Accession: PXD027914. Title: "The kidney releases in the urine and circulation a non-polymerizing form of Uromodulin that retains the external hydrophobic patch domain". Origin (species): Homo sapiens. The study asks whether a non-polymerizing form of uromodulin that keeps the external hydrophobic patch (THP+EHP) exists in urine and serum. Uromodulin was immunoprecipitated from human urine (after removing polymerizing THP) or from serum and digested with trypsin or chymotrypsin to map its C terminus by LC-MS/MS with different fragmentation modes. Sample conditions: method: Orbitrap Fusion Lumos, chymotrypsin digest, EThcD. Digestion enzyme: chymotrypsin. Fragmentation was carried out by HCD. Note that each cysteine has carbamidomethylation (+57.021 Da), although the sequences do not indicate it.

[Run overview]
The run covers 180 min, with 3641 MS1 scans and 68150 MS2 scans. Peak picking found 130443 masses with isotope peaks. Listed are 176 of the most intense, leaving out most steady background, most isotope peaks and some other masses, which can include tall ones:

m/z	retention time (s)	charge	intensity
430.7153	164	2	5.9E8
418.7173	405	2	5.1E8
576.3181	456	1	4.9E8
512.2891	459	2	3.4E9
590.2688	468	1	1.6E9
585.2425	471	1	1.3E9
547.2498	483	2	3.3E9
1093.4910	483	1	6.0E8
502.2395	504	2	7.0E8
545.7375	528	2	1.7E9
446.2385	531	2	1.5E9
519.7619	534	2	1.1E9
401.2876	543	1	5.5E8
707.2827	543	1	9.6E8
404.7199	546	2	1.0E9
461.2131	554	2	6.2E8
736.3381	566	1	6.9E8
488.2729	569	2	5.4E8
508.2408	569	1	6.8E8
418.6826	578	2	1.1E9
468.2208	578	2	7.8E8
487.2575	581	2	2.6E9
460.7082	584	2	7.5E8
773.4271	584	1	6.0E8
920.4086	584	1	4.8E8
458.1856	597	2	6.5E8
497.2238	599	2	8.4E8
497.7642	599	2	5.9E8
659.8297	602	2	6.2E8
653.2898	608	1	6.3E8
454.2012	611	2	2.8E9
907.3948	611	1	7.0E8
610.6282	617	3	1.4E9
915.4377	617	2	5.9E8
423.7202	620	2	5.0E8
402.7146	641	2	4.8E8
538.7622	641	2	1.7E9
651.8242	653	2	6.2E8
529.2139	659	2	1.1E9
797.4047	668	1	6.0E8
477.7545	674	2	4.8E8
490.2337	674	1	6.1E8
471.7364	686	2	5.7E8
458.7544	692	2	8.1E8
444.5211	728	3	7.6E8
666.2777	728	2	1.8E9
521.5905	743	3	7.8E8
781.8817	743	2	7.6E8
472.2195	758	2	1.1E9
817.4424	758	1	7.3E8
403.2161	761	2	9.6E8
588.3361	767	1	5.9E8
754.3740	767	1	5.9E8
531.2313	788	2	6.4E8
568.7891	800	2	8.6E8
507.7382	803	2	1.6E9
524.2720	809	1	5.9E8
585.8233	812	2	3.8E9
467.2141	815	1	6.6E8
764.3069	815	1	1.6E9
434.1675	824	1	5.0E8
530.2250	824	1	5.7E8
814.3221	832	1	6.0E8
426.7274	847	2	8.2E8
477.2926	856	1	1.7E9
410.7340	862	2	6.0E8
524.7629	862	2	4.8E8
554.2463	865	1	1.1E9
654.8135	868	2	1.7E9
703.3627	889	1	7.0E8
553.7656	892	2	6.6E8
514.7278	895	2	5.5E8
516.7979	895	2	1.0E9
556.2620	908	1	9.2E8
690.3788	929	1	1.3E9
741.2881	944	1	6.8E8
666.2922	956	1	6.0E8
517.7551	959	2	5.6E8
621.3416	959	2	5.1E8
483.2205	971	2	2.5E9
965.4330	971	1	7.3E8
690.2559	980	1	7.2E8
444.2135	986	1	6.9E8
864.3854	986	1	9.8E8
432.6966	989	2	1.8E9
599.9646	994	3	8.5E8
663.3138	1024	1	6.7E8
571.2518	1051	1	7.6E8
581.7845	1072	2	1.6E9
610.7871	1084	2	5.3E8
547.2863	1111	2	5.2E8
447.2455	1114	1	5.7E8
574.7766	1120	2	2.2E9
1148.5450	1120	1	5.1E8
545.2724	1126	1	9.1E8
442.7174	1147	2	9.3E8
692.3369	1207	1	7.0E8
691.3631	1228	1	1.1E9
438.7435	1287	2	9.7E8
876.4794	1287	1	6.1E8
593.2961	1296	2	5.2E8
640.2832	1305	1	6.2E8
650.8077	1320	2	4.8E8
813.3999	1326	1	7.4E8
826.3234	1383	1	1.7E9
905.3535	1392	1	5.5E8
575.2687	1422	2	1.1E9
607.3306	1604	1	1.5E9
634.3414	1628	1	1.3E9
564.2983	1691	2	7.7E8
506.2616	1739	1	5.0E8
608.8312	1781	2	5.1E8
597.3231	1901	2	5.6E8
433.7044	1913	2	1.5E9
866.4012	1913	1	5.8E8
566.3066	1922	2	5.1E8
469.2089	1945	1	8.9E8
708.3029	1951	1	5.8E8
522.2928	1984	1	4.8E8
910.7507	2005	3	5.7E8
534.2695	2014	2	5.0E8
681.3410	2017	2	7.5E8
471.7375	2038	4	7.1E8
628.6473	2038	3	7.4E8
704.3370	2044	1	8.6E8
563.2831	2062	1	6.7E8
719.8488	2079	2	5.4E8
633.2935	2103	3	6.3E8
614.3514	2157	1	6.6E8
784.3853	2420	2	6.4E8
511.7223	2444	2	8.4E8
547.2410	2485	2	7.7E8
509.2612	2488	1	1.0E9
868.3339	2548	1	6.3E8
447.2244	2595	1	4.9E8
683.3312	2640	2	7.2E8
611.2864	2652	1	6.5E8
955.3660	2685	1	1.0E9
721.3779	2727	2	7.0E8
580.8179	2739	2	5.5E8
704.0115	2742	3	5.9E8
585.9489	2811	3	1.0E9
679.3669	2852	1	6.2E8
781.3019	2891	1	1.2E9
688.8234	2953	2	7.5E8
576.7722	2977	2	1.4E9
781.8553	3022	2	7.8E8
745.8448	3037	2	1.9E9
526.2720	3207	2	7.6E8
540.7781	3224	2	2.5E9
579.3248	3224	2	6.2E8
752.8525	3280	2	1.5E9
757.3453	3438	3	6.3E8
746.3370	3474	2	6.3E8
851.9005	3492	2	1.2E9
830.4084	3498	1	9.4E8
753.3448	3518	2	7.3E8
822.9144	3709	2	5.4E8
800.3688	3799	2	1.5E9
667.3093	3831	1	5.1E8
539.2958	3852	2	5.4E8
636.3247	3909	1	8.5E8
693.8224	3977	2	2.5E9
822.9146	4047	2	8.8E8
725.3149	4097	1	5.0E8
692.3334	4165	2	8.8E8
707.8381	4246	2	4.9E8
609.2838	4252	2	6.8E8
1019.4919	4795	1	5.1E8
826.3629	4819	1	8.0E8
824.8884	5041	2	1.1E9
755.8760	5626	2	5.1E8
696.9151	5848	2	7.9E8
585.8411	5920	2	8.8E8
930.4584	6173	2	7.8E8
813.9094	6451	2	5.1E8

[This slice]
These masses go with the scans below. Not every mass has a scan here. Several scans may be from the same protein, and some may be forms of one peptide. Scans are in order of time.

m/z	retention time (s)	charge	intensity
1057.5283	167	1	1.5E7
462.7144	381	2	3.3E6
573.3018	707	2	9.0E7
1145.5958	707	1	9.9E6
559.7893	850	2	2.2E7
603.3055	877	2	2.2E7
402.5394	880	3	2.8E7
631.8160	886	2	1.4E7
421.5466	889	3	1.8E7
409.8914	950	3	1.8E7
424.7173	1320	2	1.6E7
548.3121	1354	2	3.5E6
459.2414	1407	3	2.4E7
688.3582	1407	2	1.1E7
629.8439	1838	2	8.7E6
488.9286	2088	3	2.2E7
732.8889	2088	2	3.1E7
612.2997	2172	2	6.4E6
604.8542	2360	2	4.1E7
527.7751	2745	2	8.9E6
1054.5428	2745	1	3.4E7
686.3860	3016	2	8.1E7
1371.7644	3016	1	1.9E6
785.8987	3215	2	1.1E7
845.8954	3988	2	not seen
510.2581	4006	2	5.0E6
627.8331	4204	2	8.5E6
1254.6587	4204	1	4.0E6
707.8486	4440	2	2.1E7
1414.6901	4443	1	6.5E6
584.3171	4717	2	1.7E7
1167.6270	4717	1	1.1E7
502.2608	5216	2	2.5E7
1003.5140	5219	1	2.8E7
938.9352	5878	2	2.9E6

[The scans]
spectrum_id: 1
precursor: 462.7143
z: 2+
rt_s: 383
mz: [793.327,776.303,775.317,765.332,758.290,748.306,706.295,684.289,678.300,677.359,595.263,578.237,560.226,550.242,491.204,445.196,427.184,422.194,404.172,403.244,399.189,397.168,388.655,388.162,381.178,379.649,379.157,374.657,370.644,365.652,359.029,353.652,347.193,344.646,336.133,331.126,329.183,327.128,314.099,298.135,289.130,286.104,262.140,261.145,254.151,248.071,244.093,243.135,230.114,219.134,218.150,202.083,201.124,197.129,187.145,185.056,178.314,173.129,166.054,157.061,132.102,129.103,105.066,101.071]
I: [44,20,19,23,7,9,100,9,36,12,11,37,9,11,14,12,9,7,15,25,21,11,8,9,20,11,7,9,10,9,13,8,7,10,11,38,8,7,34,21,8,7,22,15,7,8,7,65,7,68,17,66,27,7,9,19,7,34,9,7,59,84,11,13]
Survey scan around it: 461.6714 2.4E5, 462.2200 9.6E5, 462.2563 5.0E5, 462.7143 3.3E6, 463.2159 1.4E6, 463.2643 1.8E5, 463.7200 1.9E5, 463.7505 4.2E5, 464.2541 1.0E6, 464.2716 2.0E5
Peak assignments:
| m/z | ion |
|---|---|
| 132.102 | y1 |
| 219.134 | y2 |
| 347.193 | y3 |
| 677.359 | y6 |
| 248.071 | b2 |
| 404.172 | b3 |
| 491.204 | b4 |
| 578.237 | b5 |
| 706.295 | b6 |
| 353.652 | b6^2+ |
| 793.327 | b7 |
| 397.168 | b7^2+ |
| 201.124 | y2-H2O |
| 329.183 | y3-H2O |
| 560.226 | b5-H2O |
| 344.646 | b6-H2O^2+ |
| 775.317 | b7-H2O |
| 776.303 | b7-NH3 |
| 388.162 | b7-H2O^2+ |
| 388.655 | b7-NH3^2+ |
| 550.242 | a5 |
| 678.300 | a6 |
| 765.332 | a7 |
| 101.071 | imm Q |
Leading candidate: SCRSSQSL [very high]

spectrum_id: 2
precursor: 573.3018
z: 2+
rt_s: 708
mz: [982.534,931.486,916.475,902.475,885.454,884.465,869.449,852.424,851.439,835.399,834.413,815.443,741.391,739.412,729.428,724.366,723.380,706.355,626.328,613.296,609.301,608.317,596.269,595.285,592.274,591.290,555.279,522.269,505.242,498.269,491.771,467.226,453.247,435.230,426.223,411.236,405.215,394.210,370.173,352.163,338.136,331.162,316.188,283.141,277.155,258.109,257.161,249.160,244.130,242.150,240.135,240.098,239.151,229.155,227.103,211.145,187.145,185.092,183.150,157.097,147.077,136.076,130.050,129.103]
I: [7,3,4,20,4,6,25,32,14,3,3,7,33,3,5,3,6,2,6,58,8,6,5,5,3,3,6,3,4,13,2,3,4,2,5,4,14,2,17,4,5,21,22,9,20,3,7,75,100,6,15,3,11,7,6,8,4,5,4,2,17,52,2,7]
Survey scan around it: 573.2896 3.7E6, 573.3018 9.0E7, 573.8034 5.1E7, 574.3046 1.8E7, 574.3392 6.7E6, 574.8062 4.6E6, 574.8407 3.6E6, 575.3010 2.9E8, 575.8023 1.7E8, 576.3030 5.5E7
Peak assignments:
| m/z | ion |
|---|---|
| 147.077 | y1 |
| 244.130 | y2 |
| 331.162 | y3 |
| 613.296 | y6 |
| 741.391 | y7 |
| 869.449 | y8 |
| 435.230 | y8^2+ |
| 982.534 | y9 |
| 491.771 | y9^2+ |
| 277.155 | b2 |
| 405.215 | b3 |
| 815.443 | b7 |
| 902.475 | b8 |
| 130.050 | y1-NH3 |
| 227.103 | y2-NH3 |
| 595.285 | y6-H2O |
| 596.269 | y6-NH3 |
| 723.380 | y7-H2O |
| 724.366 | y7-NH3 |
| 851.439 | y8-H2O |
| 852.424 | y8-NH3 |
| 426.223 | y8-H2O^2+ |
| 884.465 | b8-H2O |
| 885.454 | b8-NH3 |
| 249.160 | a2 |
| 157.097 | int(SP-CO) |
| 185.092 | int(SP) |
| 242.150 | int(LQ) |
| 257.161 | int(QK) |
| 283.141 | int(PGQ) |
| 370.173 | int(PGQS) |
| 411.236 | int(QKPG) |
| 467.226 | int(PGQSP) |
| 136.076 | imm Y |
Leading candidate: YLQKPGQSPQ [very high]

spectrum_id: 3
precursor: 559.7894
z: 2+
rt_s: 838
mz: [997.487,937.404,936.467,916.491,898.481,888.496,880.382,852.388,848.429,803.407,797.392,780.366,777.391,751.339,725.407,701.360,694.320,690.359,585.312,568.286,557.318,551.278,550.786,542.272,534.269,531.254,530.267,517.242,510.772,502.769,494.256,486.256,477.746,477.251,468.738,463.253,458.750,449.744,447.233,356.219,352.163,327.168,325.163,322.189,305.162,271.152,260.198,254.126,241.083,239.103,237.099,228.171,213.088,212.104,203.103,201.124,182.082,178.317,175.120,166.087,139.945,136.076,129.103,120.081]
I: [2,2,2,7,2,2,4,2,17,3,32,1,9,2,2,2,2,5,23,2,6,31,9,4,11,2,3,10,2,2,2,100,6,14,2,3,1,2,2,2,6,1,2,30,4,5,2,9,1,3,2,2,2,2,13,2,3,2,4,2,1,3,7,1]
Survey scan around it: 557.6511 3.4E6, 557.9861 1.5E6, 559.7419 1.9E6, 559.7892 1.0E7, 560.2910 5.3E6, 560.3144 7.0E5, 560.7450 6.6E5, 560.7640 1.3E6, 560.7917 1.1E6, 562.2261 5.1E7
Peak assignments:
| m/z | ion |
|---|---|
| 166.087 | y1 |
| 322.189 | y2 |
| 534.269 | y4 |
| 690.359 | y6 |
| 777.391 | y7 |
| 848.429 | y8 |
| 502.769 | y9^2+ |
| 271.152 | b2 |
| 585.312 | b6 |
| 797.392 | b8 |
| 477.251 | b9^2+ |
| 305.162 | y2-NH3 |
| 517.242 | y4-NH3 |
| 494.256 | y9-NH3^2+ |
| 254.126 | b2-NH3 |
| 325.163 | b3-NH3 |
| 568.286 | b6-NH3 |
| 780.366 | b8-NH3 |
| 936.467 | b9-NH3 |
| 468.738 | b9-NH3^2+ |
| 557.318 | a6 |
| 550.786 | parent-H2O^2+ |
| 551.278 | parent-NH3^2+ |
| 213.088 | int(PD) |
| 120.081 | imm F |
Leading candidate: NRASGVPDRF [very high]

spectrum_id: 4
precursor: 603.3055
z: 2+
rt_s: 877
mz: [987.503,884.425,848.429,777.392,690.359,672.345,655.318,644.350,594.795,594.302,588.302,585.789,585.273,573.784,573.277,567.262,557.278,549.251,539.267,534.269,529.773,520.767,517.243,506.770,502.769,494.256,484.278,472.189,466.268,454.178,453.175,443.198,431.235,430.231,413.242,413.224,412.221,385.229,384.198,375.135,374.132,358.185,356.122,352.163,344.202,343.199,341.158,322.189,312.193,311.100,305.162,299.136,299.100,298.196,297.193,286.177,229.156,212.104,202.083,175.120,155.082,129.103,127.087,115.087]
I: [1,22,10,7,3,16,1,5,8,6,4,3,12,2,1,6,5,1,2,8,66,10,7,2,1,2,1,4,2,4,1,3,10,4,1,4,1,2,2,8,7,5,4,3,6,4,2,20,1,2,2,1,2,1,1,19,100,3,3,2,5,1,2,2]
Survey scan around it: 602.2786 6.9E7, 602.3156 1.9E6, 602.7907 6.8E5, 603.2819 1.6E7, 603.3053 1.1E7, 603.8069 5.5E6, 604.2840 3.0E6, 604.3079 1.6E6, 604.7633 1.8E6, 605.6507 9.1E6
Relative to scan 3, the neutral mass is about 87.03 Da heavier. Shared peaks include scan 3's y2, y4, y6, y7, y8 and y9^2+. Moved by the same mass, divided by the ion's charge: scan 3's b2 to 358.185 (b3 here), b6 to 672.345 (b7 here), b8 to 884.425 (b9 here), b9^2+ to 520.767 (b10^2+ here).
Peak assignments:
| m/z | ion |
|---|---|
| 322.189 | y2 |
| 534.269 | y4 |
| 690.359 | y6 |
| 777.392 | y7 |
| 848.429 | y8 |
| 502.769 | y9^2+ |
| 202.083 | b2 |
| 358.185 | b3 |
| 573.277 | b6 |
| 672.345 | b7 |
| 884.425 | b9 |
| 520.767 | b10^2+ |
| 305.162 | y2-NH3 |
| 517.243 | y4-NH3 |
| 987.503 | y9-NH3 |
| 494.256 | y9-NH3^2+ |
| 341.158 | b3-NH3 |
| 655.318 | b7-NH3 |
| 644.350 | a7 |
| 594.302 | parent-H2O^2+ |
| 594.795 | parent-NH3^2+ |
Leading candidate: SNRASGVPDRF [very high]

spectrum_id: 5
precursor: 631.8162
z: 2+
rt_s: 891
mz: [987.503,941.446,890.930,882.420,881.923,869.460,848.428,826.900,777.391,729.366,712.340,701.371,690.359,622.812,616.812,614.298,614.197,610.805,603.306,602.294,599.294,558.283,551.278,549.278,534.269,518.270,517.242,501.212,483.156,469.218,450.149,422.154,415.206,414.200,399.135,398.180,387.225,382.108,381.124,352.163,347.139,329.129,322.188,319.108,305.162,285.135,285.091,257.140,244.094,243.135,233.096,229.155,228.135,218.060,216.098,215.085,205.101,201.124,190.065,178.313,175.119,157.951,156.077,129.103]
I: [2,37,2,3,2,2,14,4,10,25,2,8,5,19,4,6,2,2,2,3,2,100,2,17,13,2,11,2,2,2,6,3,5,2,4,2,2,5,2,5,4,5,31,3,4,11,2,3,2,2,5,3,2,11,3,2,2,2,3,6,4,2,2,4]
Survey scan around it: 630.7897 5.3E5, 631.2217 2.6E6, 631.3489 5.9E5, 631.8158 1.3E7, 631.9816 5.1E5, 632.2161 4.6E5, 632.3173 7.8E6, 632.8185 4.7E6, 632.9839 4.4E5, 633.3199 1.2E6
Compared with scan 4, this peptide measures about 57.02 Da heavier. Shared peaks include that scan's y2, y4, y6, y7 and y8. Shifted by that mass, divided by the ion's charge: scan 4's b3 to 415.206 (b4 here), b7 to 729.366 (b8 here), b9 to 941.446 (b10 here), b10^2+ to 549.278 (b11^2+ here).
Peak assignments:
| m/z | ion |
|---|---|
| 322.188 | y2 |
| 534.269 | y4 |
| 690.359 | y6 |
| 777.391 | y7 |
| 848.428 | y8 |
| 603.306 | y11^2+ |
| 415.206 | b4 |
| 729.366 | b8 |
| 941.446 | b10 |
| 549.278 | b11^2+ |
| 305.162 | y2-NH3 |
| 517.242 | y4-NH3 |
| 987.503 | y9-NH3 |
| 551.278 | y10-NH3^2+ |
| 398.180 | b4-NH3 |
| 469.218 | b5-NH3 |
| 712.340 | b8-NH3 |
| 701.371 | a8 |
| 622.812 | parent-H2O^2+ |
| 216.098 | int(ASG) |
Leading candidate: GSNRASGVPDRF [very high]

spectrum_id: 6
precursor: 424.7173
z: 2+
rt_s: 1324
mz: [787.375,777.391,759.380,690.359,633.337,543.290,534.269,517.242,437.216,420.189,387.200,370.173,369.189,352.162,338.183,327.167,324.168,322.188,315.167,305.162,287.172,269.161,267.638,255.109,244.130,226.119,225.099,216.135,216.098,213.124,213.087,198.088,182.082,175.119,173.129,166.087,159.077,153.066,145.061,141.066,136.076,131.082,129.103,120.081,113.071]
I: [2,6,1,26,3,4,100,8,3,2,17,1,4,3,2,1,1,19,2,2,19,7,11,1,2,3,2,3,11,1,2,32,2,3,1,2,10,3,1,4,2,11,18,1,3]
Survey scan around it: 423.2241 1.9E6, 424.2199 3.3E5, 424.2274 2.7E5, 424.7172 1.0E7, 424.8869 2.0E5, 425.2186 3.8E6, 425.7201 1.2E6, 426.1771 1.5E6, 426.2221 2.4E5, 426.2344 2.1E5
Relative to scan 3, the neutral mass is about 270.14 Da lighter. The peaks in common include scan 3's y1, y2, y4, y6 and y7. Moved by the same mass: that scan's b6 to 315.167 (b4 here).
Peak assignments:
| m/z | ion |
|---|---|
| 166.087 | y1 |
| 322.188 | y2 |
| 437.216 | y3 |
| 534.269 | y4 |
| 267.638 | y4^2+ |
| 633.337 | y5 |
| 690.359 | y6 |
| 777.391 | y7 |
| 159.077 | b2 |
| 216.098 | b3 |
| 315.167 | b4 |
| 305.162 | y2-NH3 |
| 420.189 | y3-NH3 |
| 517.242 | y4-NH3 |
| 759.380 | y7-H2O |
| 141.066 | b2-H2O |
| 198.088 | b3-H2O |
| 131.082 | a2 |
| 287.172 | a4 |
| 145.061 | int(SG) |
| 213.087 | int(PD) |
| 226.119 | int(SGV-H2O) |
| 244.130 | int(SGV) |
| 369.189 | int(PDR) |
| 120.081 | imm F |
Leading candidate: ASGVPDRF [very high]

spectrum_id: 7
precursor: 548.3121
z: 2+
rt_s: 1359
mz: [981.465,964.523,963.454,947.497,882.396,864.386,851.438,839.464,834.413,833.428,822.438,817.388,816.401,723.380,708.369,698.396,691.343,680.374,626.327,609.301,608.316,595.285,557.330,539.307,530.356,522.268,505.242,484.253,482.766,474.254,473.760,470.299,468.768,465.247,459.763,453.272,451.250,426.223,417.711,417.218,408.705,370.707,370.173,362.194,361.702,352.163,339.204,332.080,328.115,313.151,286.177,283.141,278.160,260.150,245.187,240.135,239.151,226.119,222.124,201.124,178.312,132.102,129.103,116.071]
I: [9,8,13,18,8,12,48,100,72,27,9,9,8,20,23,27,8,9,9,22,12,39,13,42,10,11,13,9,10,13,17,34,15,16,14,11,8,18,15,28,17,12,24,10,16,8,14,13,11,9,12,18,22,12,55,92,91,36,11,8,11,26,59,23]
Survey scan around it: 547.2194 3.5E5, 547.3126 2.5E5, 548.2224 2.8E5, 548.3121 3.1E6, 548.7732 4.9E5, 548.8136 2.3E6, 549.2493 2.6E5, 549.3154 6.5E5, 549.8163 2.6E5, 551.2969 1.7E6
Peak assignments:
| m/z | ion |
|---|---|
| 132.102 | y1 |
| 245.187 | y2 |
| 470.299 | y4 |
| 557.330 | y5 |
| 839.464 | y8 |
| 626.327 | b6 |
| 723.380 | b7 |
| 362.194 | b7^2+ |
| 851.438 | b8 |
| 426.223 | b8^2+ |
| 964.523 | b9 |
| 482.766 | b9^2+ |
| 453.272 | y4-NH3 |
| 822.438 | y8-NH3 |
| 239.151 | b2-H2O |
| 240.135 | b2-NH3 |
| 522.268 | b5-NH3 |
| 608.316 | b6-H2O |
| 609.301 | b6-NH3 |
| 833.428 | b8-H2O |
| 834.413 | b8-NH3 |
| 417.218 | b8-H2O^2+ |
| 417.711 | b8-NH3^2+ |
| 947.497 | b9-NH3 |
| 473.760 | b9-H2O^2+ |
| 474.254 | b9-NH3^2+ |
| 539.307 | parent-H2O^2+ |
| 226.119 | int(PQ) |
| 283.141 | int(PGQ) |
| 313.151 | int(QSP) |
| 339.204 | int(PQL) |
| 370.173 | int(PGQS) |
| 595.285 | int(PGQSPQ) |
Leading candidate: QKPGQSPQLL [very high]

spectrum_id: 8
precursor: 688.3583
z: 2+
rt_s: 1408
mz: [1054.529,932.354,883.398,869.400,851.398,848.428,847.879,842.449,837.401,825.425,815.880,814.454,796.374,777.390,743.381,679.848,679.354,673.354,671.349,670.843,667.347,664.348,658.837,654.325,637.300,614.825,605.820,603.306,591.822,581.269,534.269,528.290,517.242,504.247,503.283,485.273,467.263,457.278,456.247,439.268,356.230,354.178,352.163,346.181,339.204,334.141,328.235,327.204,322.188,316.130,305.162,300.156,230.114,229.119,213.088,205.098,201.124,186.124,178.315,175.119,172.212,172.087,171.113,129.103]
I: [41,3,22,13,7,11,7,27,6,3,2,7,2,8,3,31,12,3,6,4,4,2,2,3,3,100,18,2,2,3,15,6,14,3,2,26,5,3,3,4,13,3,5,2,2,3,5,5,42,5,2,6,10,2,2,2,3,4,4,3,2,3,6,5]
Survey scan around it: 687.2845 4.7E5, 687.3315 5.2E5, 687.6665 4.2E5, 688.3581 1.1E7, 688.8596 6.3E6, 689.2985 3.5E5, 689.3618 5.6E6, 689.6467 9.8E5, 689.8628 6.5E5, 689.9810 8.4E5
Compared with scan 5, this peptide measures about 113.08 Da heavier. Recurring here: scan 5's y2, y4, y7, y8 and y11^2+. Shifted by that mass, divided by the ion's charge: scan 5's b4 to 528.290 (b5 here), b8 to 842.449 (b9 here), b10 to 1054.529 (b11 here), b11^2+ to 605.820 (b12^2+ here).
Peak assignments:
| m/z | ion |
|---|---|
| 322.188 | y2 |
| 534.269 | y4 |
| 777.390 | y7 |
| 848.428 | y8 |
| 603.306 | y11^2+ |
| 171.113 | b2 |
| 528.290 | b5 |
| 743.381 | b8 |
| 842.449 | b9 |
| 1054.529 | b11 |
| 605.820 | b12^2+ |
| 305.162 | y2-NH3 |
| 517.242 | y4-NH3 |
| 354.178 | b4-H2O |
| 825.425 | b9-NH3 |
| 814.454 | a9 |
| 679.354 | parent-H2O^2+ |
| 679.848 | parent-NH3^2+ |
| 213.088 | int(PD) |
Leading candidate: LGSNRASGVPDRF [very high]

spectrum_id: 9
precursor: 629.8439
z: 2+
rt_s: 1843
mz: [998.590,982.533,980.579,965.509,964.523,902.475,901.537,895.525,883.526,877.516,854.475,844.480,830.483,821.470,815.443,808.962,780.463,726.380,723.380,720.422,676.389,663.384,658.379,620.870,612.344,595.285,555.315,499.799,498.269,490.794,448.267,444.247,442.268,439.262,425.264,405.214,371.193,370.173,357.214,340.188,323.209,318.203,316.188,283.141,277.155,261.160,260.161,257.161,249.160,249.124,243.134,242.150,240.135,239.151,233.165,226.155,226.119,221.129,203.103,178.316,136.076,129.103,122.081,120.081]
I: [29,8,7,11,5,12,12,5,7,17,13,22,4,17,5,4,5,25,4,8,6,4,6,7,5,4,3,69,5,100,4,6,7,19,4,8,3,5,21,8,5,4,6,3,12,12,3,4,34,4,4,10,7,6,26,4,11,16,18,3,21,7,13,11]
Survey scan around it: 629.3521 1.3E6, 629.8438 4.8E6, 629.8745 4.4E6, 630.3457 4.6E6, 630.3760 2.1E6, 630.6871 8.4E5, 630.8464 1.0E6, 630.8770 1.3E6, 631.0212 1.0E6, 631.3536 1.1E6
Compared with scan 2, this peptide measures about 113.08 Da heavier. Recurring here: scan 2's b2, b3, b7 and b8. Shifted by that mass: scan 2's y1 to 260.161 (y2 here), y2 to 357.214 (y3 here), y3 to 444.247 (y4 here), y6 to 726.380 (y7 here), y7 to 854.475 (y8 here).
Peak assignments:
| m/z | ion |
|---|---|
| 260.161 | y2 |
| 357.214 | y3 |
| 444.247 | y4 |
| 726.380 | y7 |
| 854.475 | y8 |
| 982.533 | y9 |
| 277.155 | b2 |
| 405.214 | b3 |
| 815.443 | b7 |
| 902.475 | b8 |
| 242.150 | y2-H2O |
| 243.134 | y2-NH3 |
| 340.188 | y3-NH3 |
| 964.523 | y9-H2O |
| 965.509 | y9-NH3 |
| 249.160 | a2 |
| 283.141 | int(PGQ) |
| 370.173 | int(PGQS) |
| 595.285 | int(PGQSPQ) |
| 136.076 | imm Y |
Leading candidate: YLQKPGQSPQL [very high]

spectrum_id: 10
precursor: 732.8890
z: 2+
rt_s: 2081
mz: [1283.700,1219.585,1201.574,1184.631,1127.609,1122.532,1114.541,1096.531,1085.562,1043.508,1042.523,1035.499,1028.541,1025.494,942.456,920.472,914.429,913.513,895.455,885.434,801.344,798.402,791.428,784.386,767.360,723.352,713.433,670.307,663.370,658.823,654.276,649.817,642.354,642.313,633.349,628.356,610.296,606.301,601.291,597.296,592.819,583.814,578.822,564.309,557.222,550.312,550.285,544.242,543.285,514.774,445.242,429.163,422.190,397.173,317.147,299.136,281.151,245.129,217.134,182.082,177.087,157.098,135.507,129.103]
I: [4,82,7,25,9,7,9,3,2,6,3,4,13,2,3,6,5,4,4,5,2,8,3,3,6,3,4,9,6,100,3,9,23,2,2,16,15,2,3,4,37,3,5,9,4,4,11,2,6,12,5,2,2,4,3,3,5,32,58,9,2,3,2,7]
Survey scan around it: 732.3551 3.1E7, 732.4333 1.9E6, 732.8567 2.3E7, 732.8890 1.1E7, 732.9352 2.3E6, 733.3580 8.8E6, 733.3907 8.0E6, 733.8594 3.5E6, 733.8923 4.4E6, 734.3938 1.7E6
Peak assignments:
| m/z | ion |
|---|---|
| 182.082 | y1 |
| 281.151 | y2 |
| 713.433 | b6 |
| 913.513 | b8 |
| 1028.541 | b9 |
| 514.774 | b9^2+ |
| 1127.609 | b10 |
| 564.309 | b10^2+ |
| 1184.631 | b11 |
| 592.819 | b11^2+ |
| 1283.700 | b12 |
| 642.354 | b12^2+ |
| 583.814 | b11-H2O^2+ |
| 633.349 | b12-H2O^2+ |
Leading candidate: KISRVEAEDVGVY [very high]

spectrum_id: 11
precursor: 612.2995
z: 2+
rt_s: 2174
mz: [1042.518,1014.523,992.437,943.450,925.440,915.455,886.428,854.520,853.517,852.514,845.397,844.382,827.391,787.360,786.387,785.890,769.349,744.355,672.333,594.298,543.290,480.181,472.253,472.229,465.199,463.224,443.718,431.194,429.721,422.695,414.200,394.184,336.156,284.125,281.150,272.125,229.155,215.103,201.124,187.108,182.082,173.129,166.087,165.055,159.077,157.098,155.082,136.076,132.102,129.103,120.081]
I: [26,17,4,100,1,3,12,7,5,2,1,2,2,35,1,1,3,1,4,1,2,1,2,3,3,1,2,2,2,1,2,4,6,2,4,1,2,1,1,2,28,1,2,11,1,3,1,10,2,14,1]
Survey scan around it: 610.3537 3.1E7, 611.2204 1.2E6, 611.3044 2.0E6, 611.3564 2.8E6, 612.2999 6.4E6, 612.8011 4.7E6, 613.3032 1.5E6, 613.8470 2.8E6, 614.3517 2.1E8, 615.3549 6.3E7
Against scan 10, this peptide measures about 241.18 Da lighter. The peaks in common include scan 10's y1 and y2. Shifted by that mass, divided by the ion's charge: scan 10's b6 to 472.253 (b4 here), b8 to 672.333 (b6 here), b9 to 787.360 (b7 here), b9^2+ to 394.184 (b7^2+ here), b10 to 886.428 (b8 here).
Peak assignments:
| m/z | ion |
|---|---|
| 182.082 | y1 |
| 281.150 | y2 |
| 472.253 | b4 |
| 543.290 | b5 |
| 672.333 | b6 |
| 787.360 | b7 |
| 394.184 | b7^2+ |
| 886.428 | b8 |
| 443.718 | b8^2+ |
| 943.450 | b9 |
| 472.229 | b9^2+ |
| 1042.518 | b10 |
| 769.349 | b7-H2O |
| 925.440 | b9-H2O |
| 463.224 | b9-H2O^2+ |
| 915.455 | a9 |
| 1014.523 | a10 |
| 129.103 | int(VG-CO) |
| 157.098 | int(VG) |
| 187.108 | int(DV-CO) |
| 215.103 | int(DV) |
| 272.125 | int(DVG) |
| 136.076 | imm Y |
Leading candidate: SRVEAEDVGVY [very high]

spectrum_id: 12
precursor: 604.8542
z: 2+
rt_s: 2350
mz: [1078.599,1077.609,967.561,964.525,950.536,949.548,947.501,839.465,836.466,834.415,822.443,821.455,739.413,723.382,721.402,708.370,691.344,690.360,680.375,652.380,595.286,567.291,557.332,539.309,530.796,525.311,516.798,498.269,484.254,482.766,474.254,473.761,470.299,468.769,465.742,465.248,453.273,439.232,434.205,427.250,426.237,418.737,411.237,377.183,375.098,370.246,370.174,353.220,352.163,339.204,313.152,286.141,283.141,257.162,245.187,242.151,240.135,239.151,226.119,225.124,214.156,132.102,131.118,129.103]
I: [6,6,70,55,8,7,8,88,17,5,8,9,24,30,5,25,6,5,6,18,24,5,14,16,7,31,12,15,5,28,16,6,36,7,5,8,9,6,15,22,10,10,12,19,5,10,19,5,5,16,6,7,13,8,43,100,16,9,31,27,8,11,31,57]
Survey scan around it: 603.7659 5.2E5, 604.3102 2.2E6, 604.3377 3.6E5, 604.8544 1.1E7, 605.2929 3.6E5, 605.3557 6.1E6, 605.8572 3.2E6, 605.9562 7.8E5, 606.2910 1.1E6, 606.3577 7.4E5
Against scan 7, this peptide measures about 113.08 Da heavier. Shared peaks include that scan's y1, y2, y4, y5 and y8. Shifted by that mass, divided by the ion's charge: that scan's b6 to 739.413 (b7 here), b7 to 836.466 (b8 here), b7^2+ to 418.737 (b8^2+ here), b8 to 964.525 (b9 here), b8^2+ to 482.766 (b9^2+ here).
Peak assignments:
| m/z | ion |
|---|---|
| 132.102 | y1 |
| 245.187 | y2 |
| 470.299 | y4 |
| 557.332 | y5 |
| 839.465 | y8 |
| 967.561 | y9 |
| 242.151 | b2 |
| 370.246 | b3 |
| 652.380 | b6 |
| 739.413 | b7 |
| 836.466 | b8 |
| 418.737 | b8^2+ |
| 964.525 | b9 |
| 482.766 | b9^2+ |
| 1077.609 | b10 |
| 539.309 | b10^2+ |
| 453.273 | y4-NH3 |
| 821.455 | y8-H2O |
| 822.443 | y8-NH3 |
| 949.548 | y9-H2O |
| 950.536 | y9-NH3 |
| 1078.599 | y10-NH3 |
| 225.124 | b2-NH3 |
| 353.220 | b3-NH3 |
| 721.402 | b7-H2O |
| 947.501 | b9-NH3 |
| 473.761 | b9-H2O^2+ |
| 474.254 | b9-NH3^2+ |
| 530.796 | b10-NH3^2+ |
| 214.156 | a2 |
| 226.119 | int(PQ) |
| 257.162 | int(QK) |
| 283.141 | int(PGQ) |
| 313.152 | int(QSP) |
| 339.204 | int(PQL) |
| 370.174 | int(PGQS) |
| 411.237 | int(QKPG) |
| 426.237 | int(SPQL) |
| 595.286 | int(PGQSPQ) |
Leading candidate: LQKPGQSPQLL [very high]

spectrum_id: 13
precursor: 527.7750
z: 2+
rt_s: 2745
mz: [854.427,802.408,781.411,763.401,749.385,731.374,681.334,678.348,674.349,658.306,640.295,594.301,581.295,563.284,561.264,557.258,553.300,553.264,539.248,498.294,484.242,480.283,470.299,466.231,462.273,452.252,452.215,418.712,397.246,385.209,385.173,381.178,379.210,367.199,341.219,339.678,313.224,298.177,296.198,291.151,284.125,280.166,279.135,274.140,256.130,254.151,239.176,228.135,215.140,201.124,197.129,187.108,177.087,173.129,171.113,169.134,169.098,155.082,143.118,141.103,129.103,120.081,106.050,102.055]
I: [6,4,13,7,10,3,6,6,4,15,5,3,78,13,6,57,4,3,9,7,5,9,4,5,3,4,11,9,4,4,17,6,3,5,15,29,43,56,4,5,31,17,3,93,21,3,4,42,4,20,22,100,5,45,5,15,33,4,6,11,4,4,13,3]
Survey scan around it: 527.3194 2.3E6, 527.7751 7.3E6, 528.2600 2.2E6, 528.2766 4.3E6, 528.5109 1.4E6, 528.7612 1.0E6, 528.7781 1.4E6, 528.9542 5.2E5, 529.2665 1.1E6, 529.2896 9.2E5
Peak assignments:
| m/z | ion |
|---|---|
| 106.050 | y1 |
| 177.087 | y2 |
| 274.140 | y3 |
| 557.258 | y6 |
| 658.306 | y7 |
| 854.427 | y9 |
| 201.124 | b2 |
| 298.177 | b3 |
| 397.246 | b4 |
| 498.294 | b5 |
| 781.411 | b8 |
| 256.130 | y3-H2O |
| 385.173 | y4-H2O |
| 539.248 | y6-H2O |
| 640.295 | y7-H2O |
| 280.166 | b3-H2O |
| 480.283 | b5-H2O |
| 763.401 | b8-H2O |
| 173.129 | a2 |
| 470.299 | a5 |
| 141.103 | int(PA-CO) |
| 155.082 | int(PG) |
| 169.098 | int(PA) |
| 169.134 | int(PV-CO) |
| 197.129 | int(PV) |
| 284.125 | int(PGE) |
| 381.178 | int(PGEP) |
| 452.215 | int(PGEPA) |
| 452.252 | int(PVTPG) |
| 581.295 | int(PVTPGE) |
| 102.055 | imm E |
Leading candidate: SLPVTPGEPAS [very high]

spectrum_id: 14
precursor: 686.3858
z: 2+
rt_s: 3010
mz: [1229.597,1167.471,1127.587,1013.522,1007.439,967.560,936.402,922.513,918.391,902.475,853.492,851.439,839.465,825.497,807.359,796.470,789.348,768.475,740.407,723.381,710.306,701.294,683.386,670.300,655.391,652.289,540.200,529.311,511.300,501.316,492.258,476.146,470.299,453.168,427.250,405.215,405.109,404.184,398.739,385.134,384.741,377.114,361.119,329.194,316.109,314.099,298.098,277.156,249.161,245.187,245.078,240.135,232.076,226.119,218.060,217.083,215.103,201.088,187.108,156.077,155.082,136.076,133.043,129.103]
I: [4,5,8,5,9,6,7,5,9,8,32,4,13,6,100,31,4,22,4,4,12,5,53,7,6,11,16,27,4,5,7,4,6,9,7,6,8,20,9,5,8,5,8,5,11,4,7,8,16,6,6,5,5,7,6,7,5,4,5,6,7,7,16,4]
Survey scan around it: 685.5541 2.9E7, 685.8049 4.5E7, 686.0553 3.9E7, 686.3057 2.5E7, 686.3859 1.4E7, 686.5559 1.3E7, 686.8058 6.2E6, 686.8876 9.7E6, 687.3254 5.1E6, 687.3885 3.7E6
Against scan 9, this peptide measures about 113.08 Da heavier. The peaks in common include scan 9's b2, b3 and b8. Moved by the same mass: scan 9's y3 to 470.299 (y4 here), y7 to 839.465 (y8 here), y8 to 967.560 (y9 here).
Peak assignments:
| m/z | ion |
|---|---|
| 245.187 | y2 |
| 470.299 | y4 |
| 839.465 | y8 |
| 967.560 | y9 |
| 277.156 | b2 |
| 405.215 | b3 |
| 902.475 | b8 |
| 1127.587 | b10 |
| 249.161 | a2 |
| 136.076 | imm Y |
Leading candidate: YLQKPGQSPQLL [high]

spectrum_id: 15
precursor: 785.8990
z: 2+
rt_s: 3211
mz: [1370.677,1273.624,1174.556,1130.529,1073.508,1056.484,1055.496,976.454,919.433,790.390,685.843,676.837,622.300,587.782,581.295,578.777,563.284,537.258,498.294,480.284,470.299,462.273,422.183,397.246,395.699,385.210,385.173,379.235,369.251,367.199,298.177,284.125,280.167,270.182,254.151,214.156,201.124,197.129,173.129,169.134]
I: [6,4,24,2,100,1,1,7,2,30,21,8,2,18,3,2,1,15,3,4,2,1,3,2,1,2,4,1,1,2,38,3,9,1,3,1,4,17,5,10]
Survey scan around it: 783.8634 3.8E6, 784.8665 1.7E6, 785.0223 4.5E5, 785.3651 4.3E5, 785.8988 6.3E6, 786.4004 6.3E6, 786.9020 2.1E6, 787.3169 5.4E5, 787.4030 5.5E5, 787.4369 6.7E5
Against scan 13, the neutral mass is about 516.25 Da heavier. The peaks in common include that scan's b2, b3, b4 and b5. Moved by the same mass: that scan's y1 to 622.300 (y5 here), y3 to 790.390 (y7 here), y6 to 1073.508 (y10 here), y7 to 1174.556 (y11 here), y9 to 1370.677 (y13 here).
Peak assignments:
| m/z | ion |
|---|---|
| 422.183 | y3 |
| 622.300 | y5 |
| 790.390 | y7 |
| 395.699 | y7^2+ |
| 919.433 | y8 |
| 976.454 | y9 |
| 1073.508 | y10 |
| 537.258 | y10^2+ |
| 1174.556 | y11 |
| 587.782 | y11^2+ |
| 1273.624 | y12 |
| 1370.677 | y13 |
| 685.843 | y13^2+ |
| 201.124 | b2 |
| 298.177 | b3 |
| 397.246 | b4 |
| 498.294 | b5 |
| 1055.496 | y10-H2O |
| 1056.484 | y10-NH3 |
| 578.777 | y11-H2O^2+ |
| 676.837 | y13-H2O^2+ |
| 280.167 | b3-H2O |
| 379.235 | b4-H2O |
| 480.284 | b5-H2O |
| 173.129 | a2 |
| 270.182 | a3 |
| 369.251 | a4 |
| 470.299 | a5 |
| 169.134 | int(PV-CO) |
| 197.129 | int(PV) |
| 284.125 | int(PGE) |
| 385.173 | int(TPGE) |
| 581.295 | int(PVTPGE) |
Leading candidate: SLPVTPGEPASISCR [very high]

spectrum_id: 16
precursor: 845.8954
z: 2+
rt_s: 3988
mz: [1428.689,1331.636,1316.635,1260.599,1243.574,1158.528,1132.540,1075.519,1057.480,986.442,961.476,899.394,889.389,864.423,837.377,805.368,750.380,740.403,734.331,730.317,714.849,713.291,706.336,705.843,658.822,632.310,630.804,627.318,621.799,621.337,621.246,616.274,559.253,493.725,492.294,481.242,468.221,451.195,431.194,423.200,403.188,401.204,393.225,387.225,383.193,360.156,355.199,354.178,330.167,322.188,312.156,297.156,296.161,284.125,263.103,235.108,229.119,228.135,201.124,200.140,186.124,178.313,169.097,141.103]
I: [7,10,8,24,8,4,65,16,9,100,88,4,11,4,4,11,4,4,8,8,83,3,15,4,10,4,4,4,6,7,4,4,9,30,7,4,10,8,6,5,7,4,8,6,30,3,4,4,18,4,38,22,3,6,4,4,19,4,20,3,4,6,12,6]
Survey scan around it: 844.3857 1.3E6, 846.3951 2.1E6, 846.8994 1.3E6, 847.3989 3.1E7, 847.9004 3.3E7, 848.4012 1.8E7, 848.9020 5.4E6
Peak assignments:
| m/z | ion |
|---|---|
| 322.188 | y2 |
| 393.225 | y3 |
| 492.294 | y4 |
| 621.337 | y5 |
| 750.380 | y6 |
| 864.423 | y7 |
| 961.476 | y8 |
| 481.242 | y8^2+ |
| 1075.519 | y9 |
| 1132.540 | y10 |
| 1260.599 | y11 |
| 630.804 | y11^2+ |
| 1331.636 | y12 |
| 1428.689 | y13 |
| 714.849 | y13^2+ |
| 263.103 | b2 |
| 360.156 | b3 |
| 431.194 | b4 |
| 559.253 | b5 |
| 616.274 | b6 |
| 730.317 | b7 |
| 1243.574 | y11-NH3 |
| 621.799 | y11-H2O^2+ |
| 705.843 | y13-H2O^2+ |
| 706.336 | y13-NH3^2+ |
| 713.291 | b7-NH3 |
| 235.108 | a2 |
| 837.377 | parent-NH3^2+ |
| 141.103 | int(PA-CO) |
| 169.097 | int(PA) |
| 201.124 | int(EV-CO) |
| 229.119 | int(EV) |
| 284.125 | int(DPA) |
| 297.156 | int(PAQ) |
| 354.178 | int(PAQG) |
| 468.221 | int(PAQGN) |
Leading candidate: FDPAQGNPNEEVARF [very high]

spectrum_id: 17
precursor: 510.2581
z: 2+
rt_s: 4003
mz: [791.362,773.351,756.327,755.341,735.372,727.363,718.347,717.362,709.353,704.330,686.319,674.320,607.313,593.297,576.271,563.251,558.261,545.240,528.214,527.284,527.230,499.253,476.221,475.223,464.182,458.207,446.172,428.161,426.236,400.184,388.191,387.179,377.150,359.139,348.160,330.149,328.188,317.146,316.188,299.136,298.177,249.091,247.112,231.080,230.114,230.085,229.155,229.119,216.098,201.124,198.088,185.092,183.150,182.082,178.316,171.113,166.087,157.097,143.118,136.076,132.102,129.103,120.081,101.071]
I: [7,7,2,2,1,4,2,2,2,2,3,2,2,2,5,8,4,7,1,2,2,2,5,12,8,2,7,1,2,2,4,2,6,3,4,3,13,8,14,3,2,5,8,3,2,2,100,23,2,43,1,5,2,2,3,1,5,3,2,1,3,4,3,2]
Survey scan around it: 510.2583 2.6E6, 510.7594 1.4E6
Peak assignments:
| m/z | ion |
|---|---|
| 132.102 | y1 |
| 229.155 | y2 |
| 316.188 | y3 |
| 229.119 | b2 |
| 328.188 | b3 |
| 475.223 | b4 |
| 576.271 | b5 |
| 704.330 | b6 |
| 791.362 | b7 |
| 298.177 | y3-H2O |
| 426.236 | y4-H2O |
| 527.284 | y5-H2O |
| 674.320 | y6-H2O |
| 558.261 | b5-H2O |
| 686.319 | b6-H2O |
| 727.363 | b7-CH4SO |
| 773.351 | b7-H2O |
| 201.124 | a2 |
| 157.097 | int(SP-CO) |
| 185.092 | int(SP) |
| 198.088 | int(QS-H2O) |
| 216.098 | int(QS) |
| 230.114 | int(TQ) |
| 231.080 | int(M[Oxidation]T-H2O) |
| 247.112 | int(VM[Oxidation]) |
| 249.091 | int(M[Oxidation]T) |
| 299.136 | int(TQS-H2O) |
| 317.146 | int(TQS) |
| 330.149 | int(VM[Oxidation]T-H2O) |
| 348.160 | int(VM[Oxidation]T) |
| 359.139 | int(M[Oxidation]TQ-H2O) |
| 377.150 | int(M[Oxidation]TQ) |
| 464.182 | int(M[Oxidation]TQS) |
| 476.221 | int(VM[Oxidation]TQ) |
| 101.071 | imm Q |
Leading candidate: DIVM[Oxidation]TQSPL [very high]

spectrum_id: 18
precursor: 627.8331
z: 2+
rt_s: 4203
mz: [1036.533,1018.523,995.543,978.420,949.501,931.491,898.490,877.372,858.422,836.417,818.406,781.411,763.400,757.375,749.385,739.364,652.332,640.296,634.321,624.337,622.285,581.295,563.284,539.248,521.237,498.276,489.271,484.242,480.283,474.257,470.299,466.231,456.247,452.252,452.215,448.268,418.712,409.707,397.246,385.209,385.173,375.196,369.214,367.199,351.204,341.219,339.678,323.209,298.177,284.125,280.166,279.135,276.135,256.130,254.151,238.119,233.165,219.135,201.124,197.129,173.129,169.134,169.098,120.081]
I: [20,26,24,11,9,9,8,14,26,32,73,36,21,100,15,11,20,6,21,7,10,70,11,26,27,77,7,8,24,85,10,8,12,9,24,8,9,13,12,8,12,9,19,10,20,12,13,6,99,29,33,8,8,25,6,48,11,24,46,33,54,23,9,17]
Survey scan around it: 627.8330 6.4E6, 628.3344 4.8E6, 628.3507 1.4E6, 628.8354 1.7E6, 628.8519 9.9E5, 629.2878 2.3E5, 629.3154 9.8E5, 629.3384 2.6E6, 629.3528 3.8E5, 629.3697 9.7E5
Relative to scan 13, this peptide measures about 200.12 Da heavier. The peaks in common include scan 13's b2, b3, b4 and b8. Shifted by that mass: that scan's y3 to 474.257 (y5 here), y6 to 757.375 (y8 here), y7 to 858.422 (y9 here).
Peak assignments:
| m/z | ion |
|---|---|
| 219.135 | y2 |
| 474.257 | y5 |
| 757.375 | y8 |
| 858.422 | y9 |
| 201.124 | b2 |
| 298.177 | b3 |
| 397.246 | b4 |
| 781.411 | b8 |
| 949.501 | b10 |
| 1036.533 | b11 |
| 456.247 | y5-H2O |
| 739.364 | y8-H2O |
| 280.166 | b3-H2O |
| 480.283 | b5-H2O |
| 763.400 | b8-H2O |
| 931.491 | b10-H2O |
| 1018.523 | b11-H2O |
| 173.129 | a2 |
| 169.098 | int(PA) |
| 169.134 | int(PV-CO) |
| 197.129 | int(PV) |
| 238.119 | int(TPG-H2O) |
| 256.130 | int(TPG) |
| 284.125 | int(PGE) |
| 369.214 | int(PASI) |
| 385.173 | int(TPGE) |
| 452.215 | int(PGEPA) |
| 452.252 | int(PVTPG) |
| 539.248 | int(PGEPAS) |
| 581.295 | int(PVTPGE) |
Leading candidate: SLPVTPGEPASIS [very high]

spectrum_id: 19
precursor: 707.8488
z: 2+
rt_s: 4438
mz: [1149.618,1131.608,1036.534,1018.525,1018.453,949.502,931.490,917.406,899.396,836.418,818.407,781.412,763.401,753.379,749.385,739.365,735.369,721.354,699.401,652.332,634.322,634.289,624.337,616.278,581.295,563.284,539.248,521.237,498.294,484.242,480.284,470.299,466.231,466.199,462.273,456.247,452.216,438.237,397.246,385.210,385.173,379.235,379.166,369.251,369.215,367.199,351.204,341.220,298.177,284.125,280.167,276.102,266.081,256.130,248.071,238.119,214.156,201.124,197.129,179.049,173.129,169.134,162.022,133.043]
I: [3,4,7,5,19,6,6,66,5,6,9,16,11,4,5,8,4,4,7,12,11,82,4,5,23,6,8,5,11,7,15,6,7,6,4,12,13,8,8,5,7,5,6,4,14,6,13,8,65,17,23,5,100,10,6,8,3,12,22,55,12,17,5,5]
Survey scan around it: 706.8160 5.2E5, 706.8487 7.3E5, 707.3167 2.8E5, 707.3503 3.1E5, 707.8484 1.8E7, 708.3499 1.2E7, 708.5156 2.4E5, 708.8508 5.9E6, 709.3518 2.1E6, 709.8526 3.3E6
Compared with scan 15, this peptide measures about 156.10 Da lighter. The peaks in common include scan 15's b2, b3, b4 and b5. Shifted by that mass: that scan's y3 to 266.081 (y2 here), y5 to 466.199 (y4 here), y7 to 634.289 (y6 here), y10 to 917.406 (y9 here), y11 to 1018.453 (y10 here).
Peak assignments:
| m/z | ion |
|---|---|
| 179.049 | y1 |
| 266.081 | y2 |
| 379.166 | y3 |
| 466.199 | y4 |
| 634.289 | y6 |
| 917.406 | y9 |
| 1018.453 | y10 |
| 201.124 | b2 |
| 298.177 | b3 |
| 397.246 | b4 |
| 498.294 | b5 |
| 781.412 | b8 |
| 949.502 | b10 |
| 1036.534 | b11 |
| 1149.618 | b12 |
| 248.071 | y2-H2O |
| 616.278 | y6-H2O |
| 899.396 | y9-H2O |
| 280.167 | b3-H2O |
| 379.235 | b4-H2O |
| 480.284 | b5-H2O |
| 763.401 | b8-H2O |
| 931.490 | b10-H2O |
| 1018.525 | b11-H2O |
| 1131.608 | b12-H2O |
| 173.129 | a2 |
| 369.251 | a4 |
| 470.299 | a5 |
| 169.134 | int(PV-CO) |
| 197.129 | int(PV) |
| 238.119 | int(TPG-H2O) |
| 256.130 | int(TPG) |
| 284.125 | int(PGE) |
| 369.215 | int(PASI) |
| 385.173 | int(TPGE) |
| 452.216 | int(PGEPA) |
| 456.247 | int(PASIS) |
| 539.248 | int(PGEPAS) |
| 581.295 | int(PVTPGE) |
| 133.043 | imm C(cam) |
Leading candidate: SLPVTPGEPASISC [very high]

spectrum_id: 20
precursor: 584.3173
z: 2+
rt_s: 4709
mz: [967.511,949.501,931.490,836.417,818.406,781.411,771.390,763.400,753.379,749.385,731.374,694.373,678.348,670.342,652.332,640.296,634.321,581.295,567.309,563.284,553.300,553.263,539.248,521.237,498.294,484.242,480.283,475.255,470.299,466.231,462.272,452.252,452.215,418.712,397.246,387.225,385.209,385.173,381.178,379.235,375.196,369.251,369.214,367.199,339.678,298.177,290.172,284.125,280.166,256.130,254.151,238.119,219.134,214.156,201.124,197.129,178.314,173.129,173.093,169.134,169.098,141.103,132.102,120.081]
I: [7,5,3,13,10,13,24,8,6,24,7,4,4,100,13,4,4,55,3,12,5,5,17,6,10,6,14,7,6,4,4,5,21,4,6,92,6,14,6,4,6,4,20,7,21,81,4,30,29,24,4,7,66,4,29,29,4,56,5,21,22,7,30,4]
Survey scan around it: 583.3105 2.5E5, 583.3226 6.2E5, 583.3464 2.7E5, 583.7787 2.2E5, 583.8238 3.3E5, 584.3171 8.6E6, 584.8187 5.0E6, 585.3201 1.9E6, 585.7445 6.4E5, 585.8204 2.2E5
Compared with scan 18, this peptide measures about 87.03 Da lighter. Recurring here: scan 18's b2, b3, b4, b8 and b10. Moved by the same mass: that scan's y2 to 132.102 (y1 here), y5 to 387.225 (y4 here), y8 to 670.342 (y7 here), y9 to 771.390 (y8 here).
Peak assignments:
| m/z | ion |
|---|---|
| 132.102 | y1 |
| 219.134 | y2 |
| 290.172 | y3 |
| 387.225 | y4 |
| 670.342 | y7 |
| 771.390 | y8 |
| 967.511 | y10 |
| 201.124 | b2 |
| 298.177 | b3 |
| 397.246 | b4 |
| 498.294 | b5 |
| 781.411 | b8 |
| 949.501 | b10 |
| 369.214 | y4-H2O |
| 652.332 | y7-H2O |
| 753.379 | y8-H2O |
| 280.166 | b3-H2O |
| 379.235 | b4-H2O |
| 480.283 | b5-H2O |
| 763.400 | b8-H2O |
| 931.490 | b10-H2O |
| 173.129 | a2 |
| 369.251 | a4 |
| 470.299 | a5 |
| 141.103 | int(PA-CO) |
| 169.098 | int(PA) |
| 169.134 | int(PV-CO) |
| 197.129 | int(PV) |
| 238.119 | int(TPG-H2O) |
| 256.130 | int(TPG) |
| 284.125 | int(PGE) |
| 381.178 | int(PGEP) |
| 385.173 | int(TPGE) |
| 452.215 | int(PGEPA) |
| 452.252 | int(PVTPG) |
| 539.248 | int(PGEPAS) |
| 581.295 | int(PVTPGE) |
Leading candidate: SLPVTPGEPASI [very high]

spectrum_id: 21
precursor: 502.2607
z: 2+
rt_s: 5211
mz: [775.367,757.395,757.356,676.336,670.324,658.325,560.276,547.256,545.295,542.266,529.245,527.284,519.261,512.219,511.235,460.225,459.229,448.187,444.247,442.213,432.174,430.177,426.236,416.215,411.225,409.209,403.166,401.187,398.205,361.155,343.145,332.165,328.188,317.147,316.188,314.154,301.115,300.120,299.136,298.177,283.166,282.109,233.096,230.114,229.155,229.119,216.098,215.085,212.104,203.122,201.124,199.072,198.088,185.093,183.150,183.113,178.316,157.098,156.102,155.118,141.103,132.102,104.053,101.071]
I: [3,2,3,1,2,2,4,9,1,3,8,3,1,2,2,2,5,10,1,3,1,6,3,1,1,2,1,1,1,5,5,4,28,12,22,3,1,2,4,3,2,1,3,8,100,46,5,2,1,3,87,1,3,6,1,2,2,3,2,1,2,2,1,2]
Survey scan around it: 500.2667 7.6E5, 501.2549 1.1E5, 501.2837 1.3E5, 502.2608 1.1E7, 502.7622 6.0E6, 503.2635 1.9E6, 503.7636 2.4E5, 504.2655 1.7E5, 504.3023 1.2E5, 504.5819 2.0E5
Against scan 17, this peptide measures about 15.99 Da lighter. The peaks in common include scan 17's b2, b3, y1, y2 and y3. Moved by the same mass: that scan's b4 to 459.229, b5 to 560.276, b7 to 775.367.
Peak assignments:
| m/z | ion |
|---|---|
| 132.102 | y1 |
| 229.155 | y2 |
| 316.188 | y3 |
| 444.247 | y4 |
| 545.295 | y5 |
| 676.336 | y6 |
| 229.119 | b2 |
| 328.188 | b3 |
| 459.229 | b4 |
| 560.276 | b5 |
| 775.367 | b7 |
| 298.177 | y3-H2O |
| 426.236 | y4-H2O |
| 527.284 | y5-H2O |
| 658.325 | y6-H2O |
| 757.395 | y7-H2O |
| 542.266 | b5-H2O |
| 670.324 | b6-H2O |
| 757.356 | b7-H2O |
| 201.124 | a2 |
| 157.098 | int(SP-CO) |
| 185.093 | int(SP) |
| 198.088 | int(QS-H2O) |
| 212.104 | int(TQ-H2O) |
| 215.085 | int(MT-H2O) |
| 216.098 | int(QS) |
| 230.114 | int(TQ) |
| 233.096 | int(MT) |
| 299.136 | int(TQS-H2O) |
| 314.154 | int(VMT-H2O) |
| 317.147 | int(TQS) |
| 332.165 | int(VMT) |
| 343.145 | int(MTQ-H2O) |
| 361.155 | int(MTQ) |
| 448.187 | int(MTQS) |
| 460.225 | int(VMTQ) |
| 101.071 | imm Q |
| 104.053 | imm M |
Leading candidate: DIVMTQSPL [very high]

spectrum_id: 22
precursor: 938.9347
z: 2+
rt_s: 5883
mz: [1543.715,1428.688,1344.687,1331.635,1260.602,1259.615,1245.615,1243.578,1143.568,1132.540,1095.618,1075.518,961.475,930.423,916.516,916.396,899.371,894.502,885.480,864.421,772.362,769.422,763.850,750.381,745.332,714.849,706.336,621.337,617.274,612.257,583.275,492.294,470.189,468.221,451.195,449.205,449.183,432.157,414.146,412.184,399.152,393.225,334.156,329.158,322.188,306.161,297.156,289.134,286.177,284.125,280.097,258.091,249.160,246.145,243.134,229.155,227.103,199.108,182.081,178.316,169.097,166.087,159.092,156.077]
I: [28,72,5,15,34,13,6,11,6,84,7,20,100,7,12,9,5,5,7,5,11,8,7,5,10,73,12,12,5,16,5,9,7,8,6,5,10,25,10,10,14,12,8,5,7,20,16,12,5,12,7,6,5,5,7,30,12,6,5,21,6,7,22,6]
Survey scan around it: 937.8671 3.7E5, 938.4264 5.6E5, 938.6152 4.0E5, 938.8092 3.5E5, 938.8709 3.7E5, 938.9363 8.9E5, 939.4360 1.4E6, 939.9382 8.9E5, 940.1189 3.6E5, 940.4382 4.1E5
Against scan 16, the neutral mass is about 186.08 Da heavier. Shared peaks include scan 16's y7, y8, y9, y10, y11, y12, y13 and y13^2+. Moved by the same mass: scan 16's b2 to 449.183 (b3 here), b4 to 617.274 (b5 here), b5 to 745.332 (b6 here), b7 to 916.396 (b8 here).
Peak assignments:
| m/z | ion |
|---|---|
| 166.087 | y1 |
| 322.188 | y2 |
| 393.225 | y3 |
| 492.294 | y4 |
| 621.337 | y5 |
| 750.381 | y6 |
| 864.421 | y7 |
| 961.475 | y8 |
| 1075.518 | y9 |
| 1132.540 | y10 |
| 1260.602 | y11 |
| 1331.635 | y12 |
| 1428.688 | y13 |
| 714.849 | y13^2+ |
| 1543.715 | y14 |
| 772.362 | y14^2+ |
| 334.156 | b2 |
| 449.183 | b3 |
| 617.274 | b5 |
| 745.332 | b6 |
| 916.396 | b8 |
| 1243.578 | y11-NH3 |
| 706.336 | y13-NH3^2+ |
| 763.850 | y14-NH3^2+ |
| 899.371 | b8-NH3 |
| 306.161 | a2 |
| 930.423 | parent-NH3^2+ |
| 169.097 | int(PA) |
| 284.125 | int(DPA) |
| 297.156 | int(PAQ) |
| 412.184 | int(DPAQ) |
| 468.221 | int(PAQGN) |
| 470.189 | int(PNEE) |
| 159.092 | imm W |
Leading candidate: WFDPAQGNPNEEVARF [very high]

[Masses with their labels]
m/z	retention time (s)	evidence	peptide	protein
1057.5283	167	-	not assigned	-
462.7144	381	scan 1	SCRSSQSL	IGKV2D-28 (or a close relative)
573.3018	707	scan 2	YLQKPGQSPQ	IGKV2D-28 (or a close relative)
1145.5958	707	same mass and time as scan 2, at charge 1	YLQKPGQSPQ	IGKV2D-28 (or a close relative)
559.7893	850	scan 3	NRASGVPDRF	IGKV2D-28
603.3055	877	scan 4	SNRASGVPDRF	IGKV2D-28
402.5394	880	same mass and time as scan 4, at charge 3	SNRASGVPDRF	IGKV2D-28
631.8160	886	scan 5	GSNRASGVPDRF	IGKV2D-28
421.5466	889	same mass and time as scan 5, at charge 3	GSNRASGVPDRF	IGKV2D-28
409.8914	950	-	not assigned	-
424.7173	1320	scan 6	ASGVPDRF	IGKV2D-28 (or a close relative)
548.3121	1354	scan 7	QKPGQSPQLL	IGKV2D-28 (or a close relative)
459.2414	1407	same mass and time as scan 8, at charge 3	LGSNRASGVPDRF	IGKV2D-28
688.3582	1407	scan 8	LGSNRASGVPDRF	IGKV2D-28
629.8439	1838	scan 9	YLQKPGQSPQL	IGKV2D-28 (or a close relative)
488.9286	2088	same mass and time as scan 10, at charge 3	KISRVEAEDVGVY	IGKV2D-28 (or a close relative)
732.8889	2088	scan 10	KISRVEAEDVGVY	IGKV2D-28 (or a close relative)
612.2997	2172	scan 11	SRVEAEDVGVY	IGKV2D-28 (or a close relative)
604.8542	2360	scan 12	LQKPGQSPQLL	IGKV2D-28 (or a close relative)
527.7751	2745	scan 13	SLPVTPGEPAS	IGKV2D-28 (or a close relative)
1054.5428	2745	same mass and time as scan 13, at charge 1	SLPVTPGEPAS	IGKV2D-28 (or a close relative)
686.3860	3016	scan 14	YLQKPGQSPQLL	IGKV2D-28 (or a close relative)
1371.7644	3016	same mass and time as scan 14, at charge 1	YLQKPGQSPQLL	IGKV2D-28 (or a close relative)
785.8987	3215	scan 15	SLPVTPGEPASISCR	IGKV2D-28 (or a close relative)
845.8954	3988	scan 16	FDPAQGNPNEEVARF	FOLR1
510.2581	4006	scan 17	DIVM[Oxidation]TQSPL	IGKV2D-28
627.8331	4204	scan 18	SLPVTPGEPASIS	IGKV2D-28 (or a close relative)
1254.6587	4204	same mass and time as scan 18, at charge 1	SLPVTPGEPASIS	IGKV2D-28 (or a close relative)
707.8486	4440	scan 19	SLPVTPGEPASISC	IGKV2D-28 (or a close relative)
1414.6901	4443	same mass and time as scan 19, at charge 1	SLPVTPGEPASISC	IGKV2D-28 (or a close relative)
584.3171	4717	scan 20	SLPVTPGEPASI	IGKV2D-28 (or a close relative)
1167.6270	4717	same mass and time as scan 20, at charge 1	SLPVTPGEPASI	IGKV2D-28 (or a close relative)
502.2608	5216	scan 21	DIVMTQSPL	IGKV2D-28
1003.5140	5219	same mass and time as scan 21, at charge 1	DIVMTQSPL	IGKV2D-28
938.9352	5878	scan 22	WFDPAQGNPNEEVARF	FOLR1

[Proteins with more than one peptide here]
- Scans 1, 2, 3, 4, 5, 6, 7, 8, 9, 10, 11, 12, 13, 14, 15, 17, 18, 19, 20 and 21: 19 peptides of Immunoglobulin kappa variable 2D-28 (IGKV2D-28, P01615). These scans cover residues 21-49, 61-72, 75-87 and 99-111 of its 120 residues. 14 of the peptides could also come from a close relative.
- Scans 16 and 22: 2 peptides of Folate receptor alpha (FOLR1, P15328). These scans cover residues 213-228 of its 257 residues.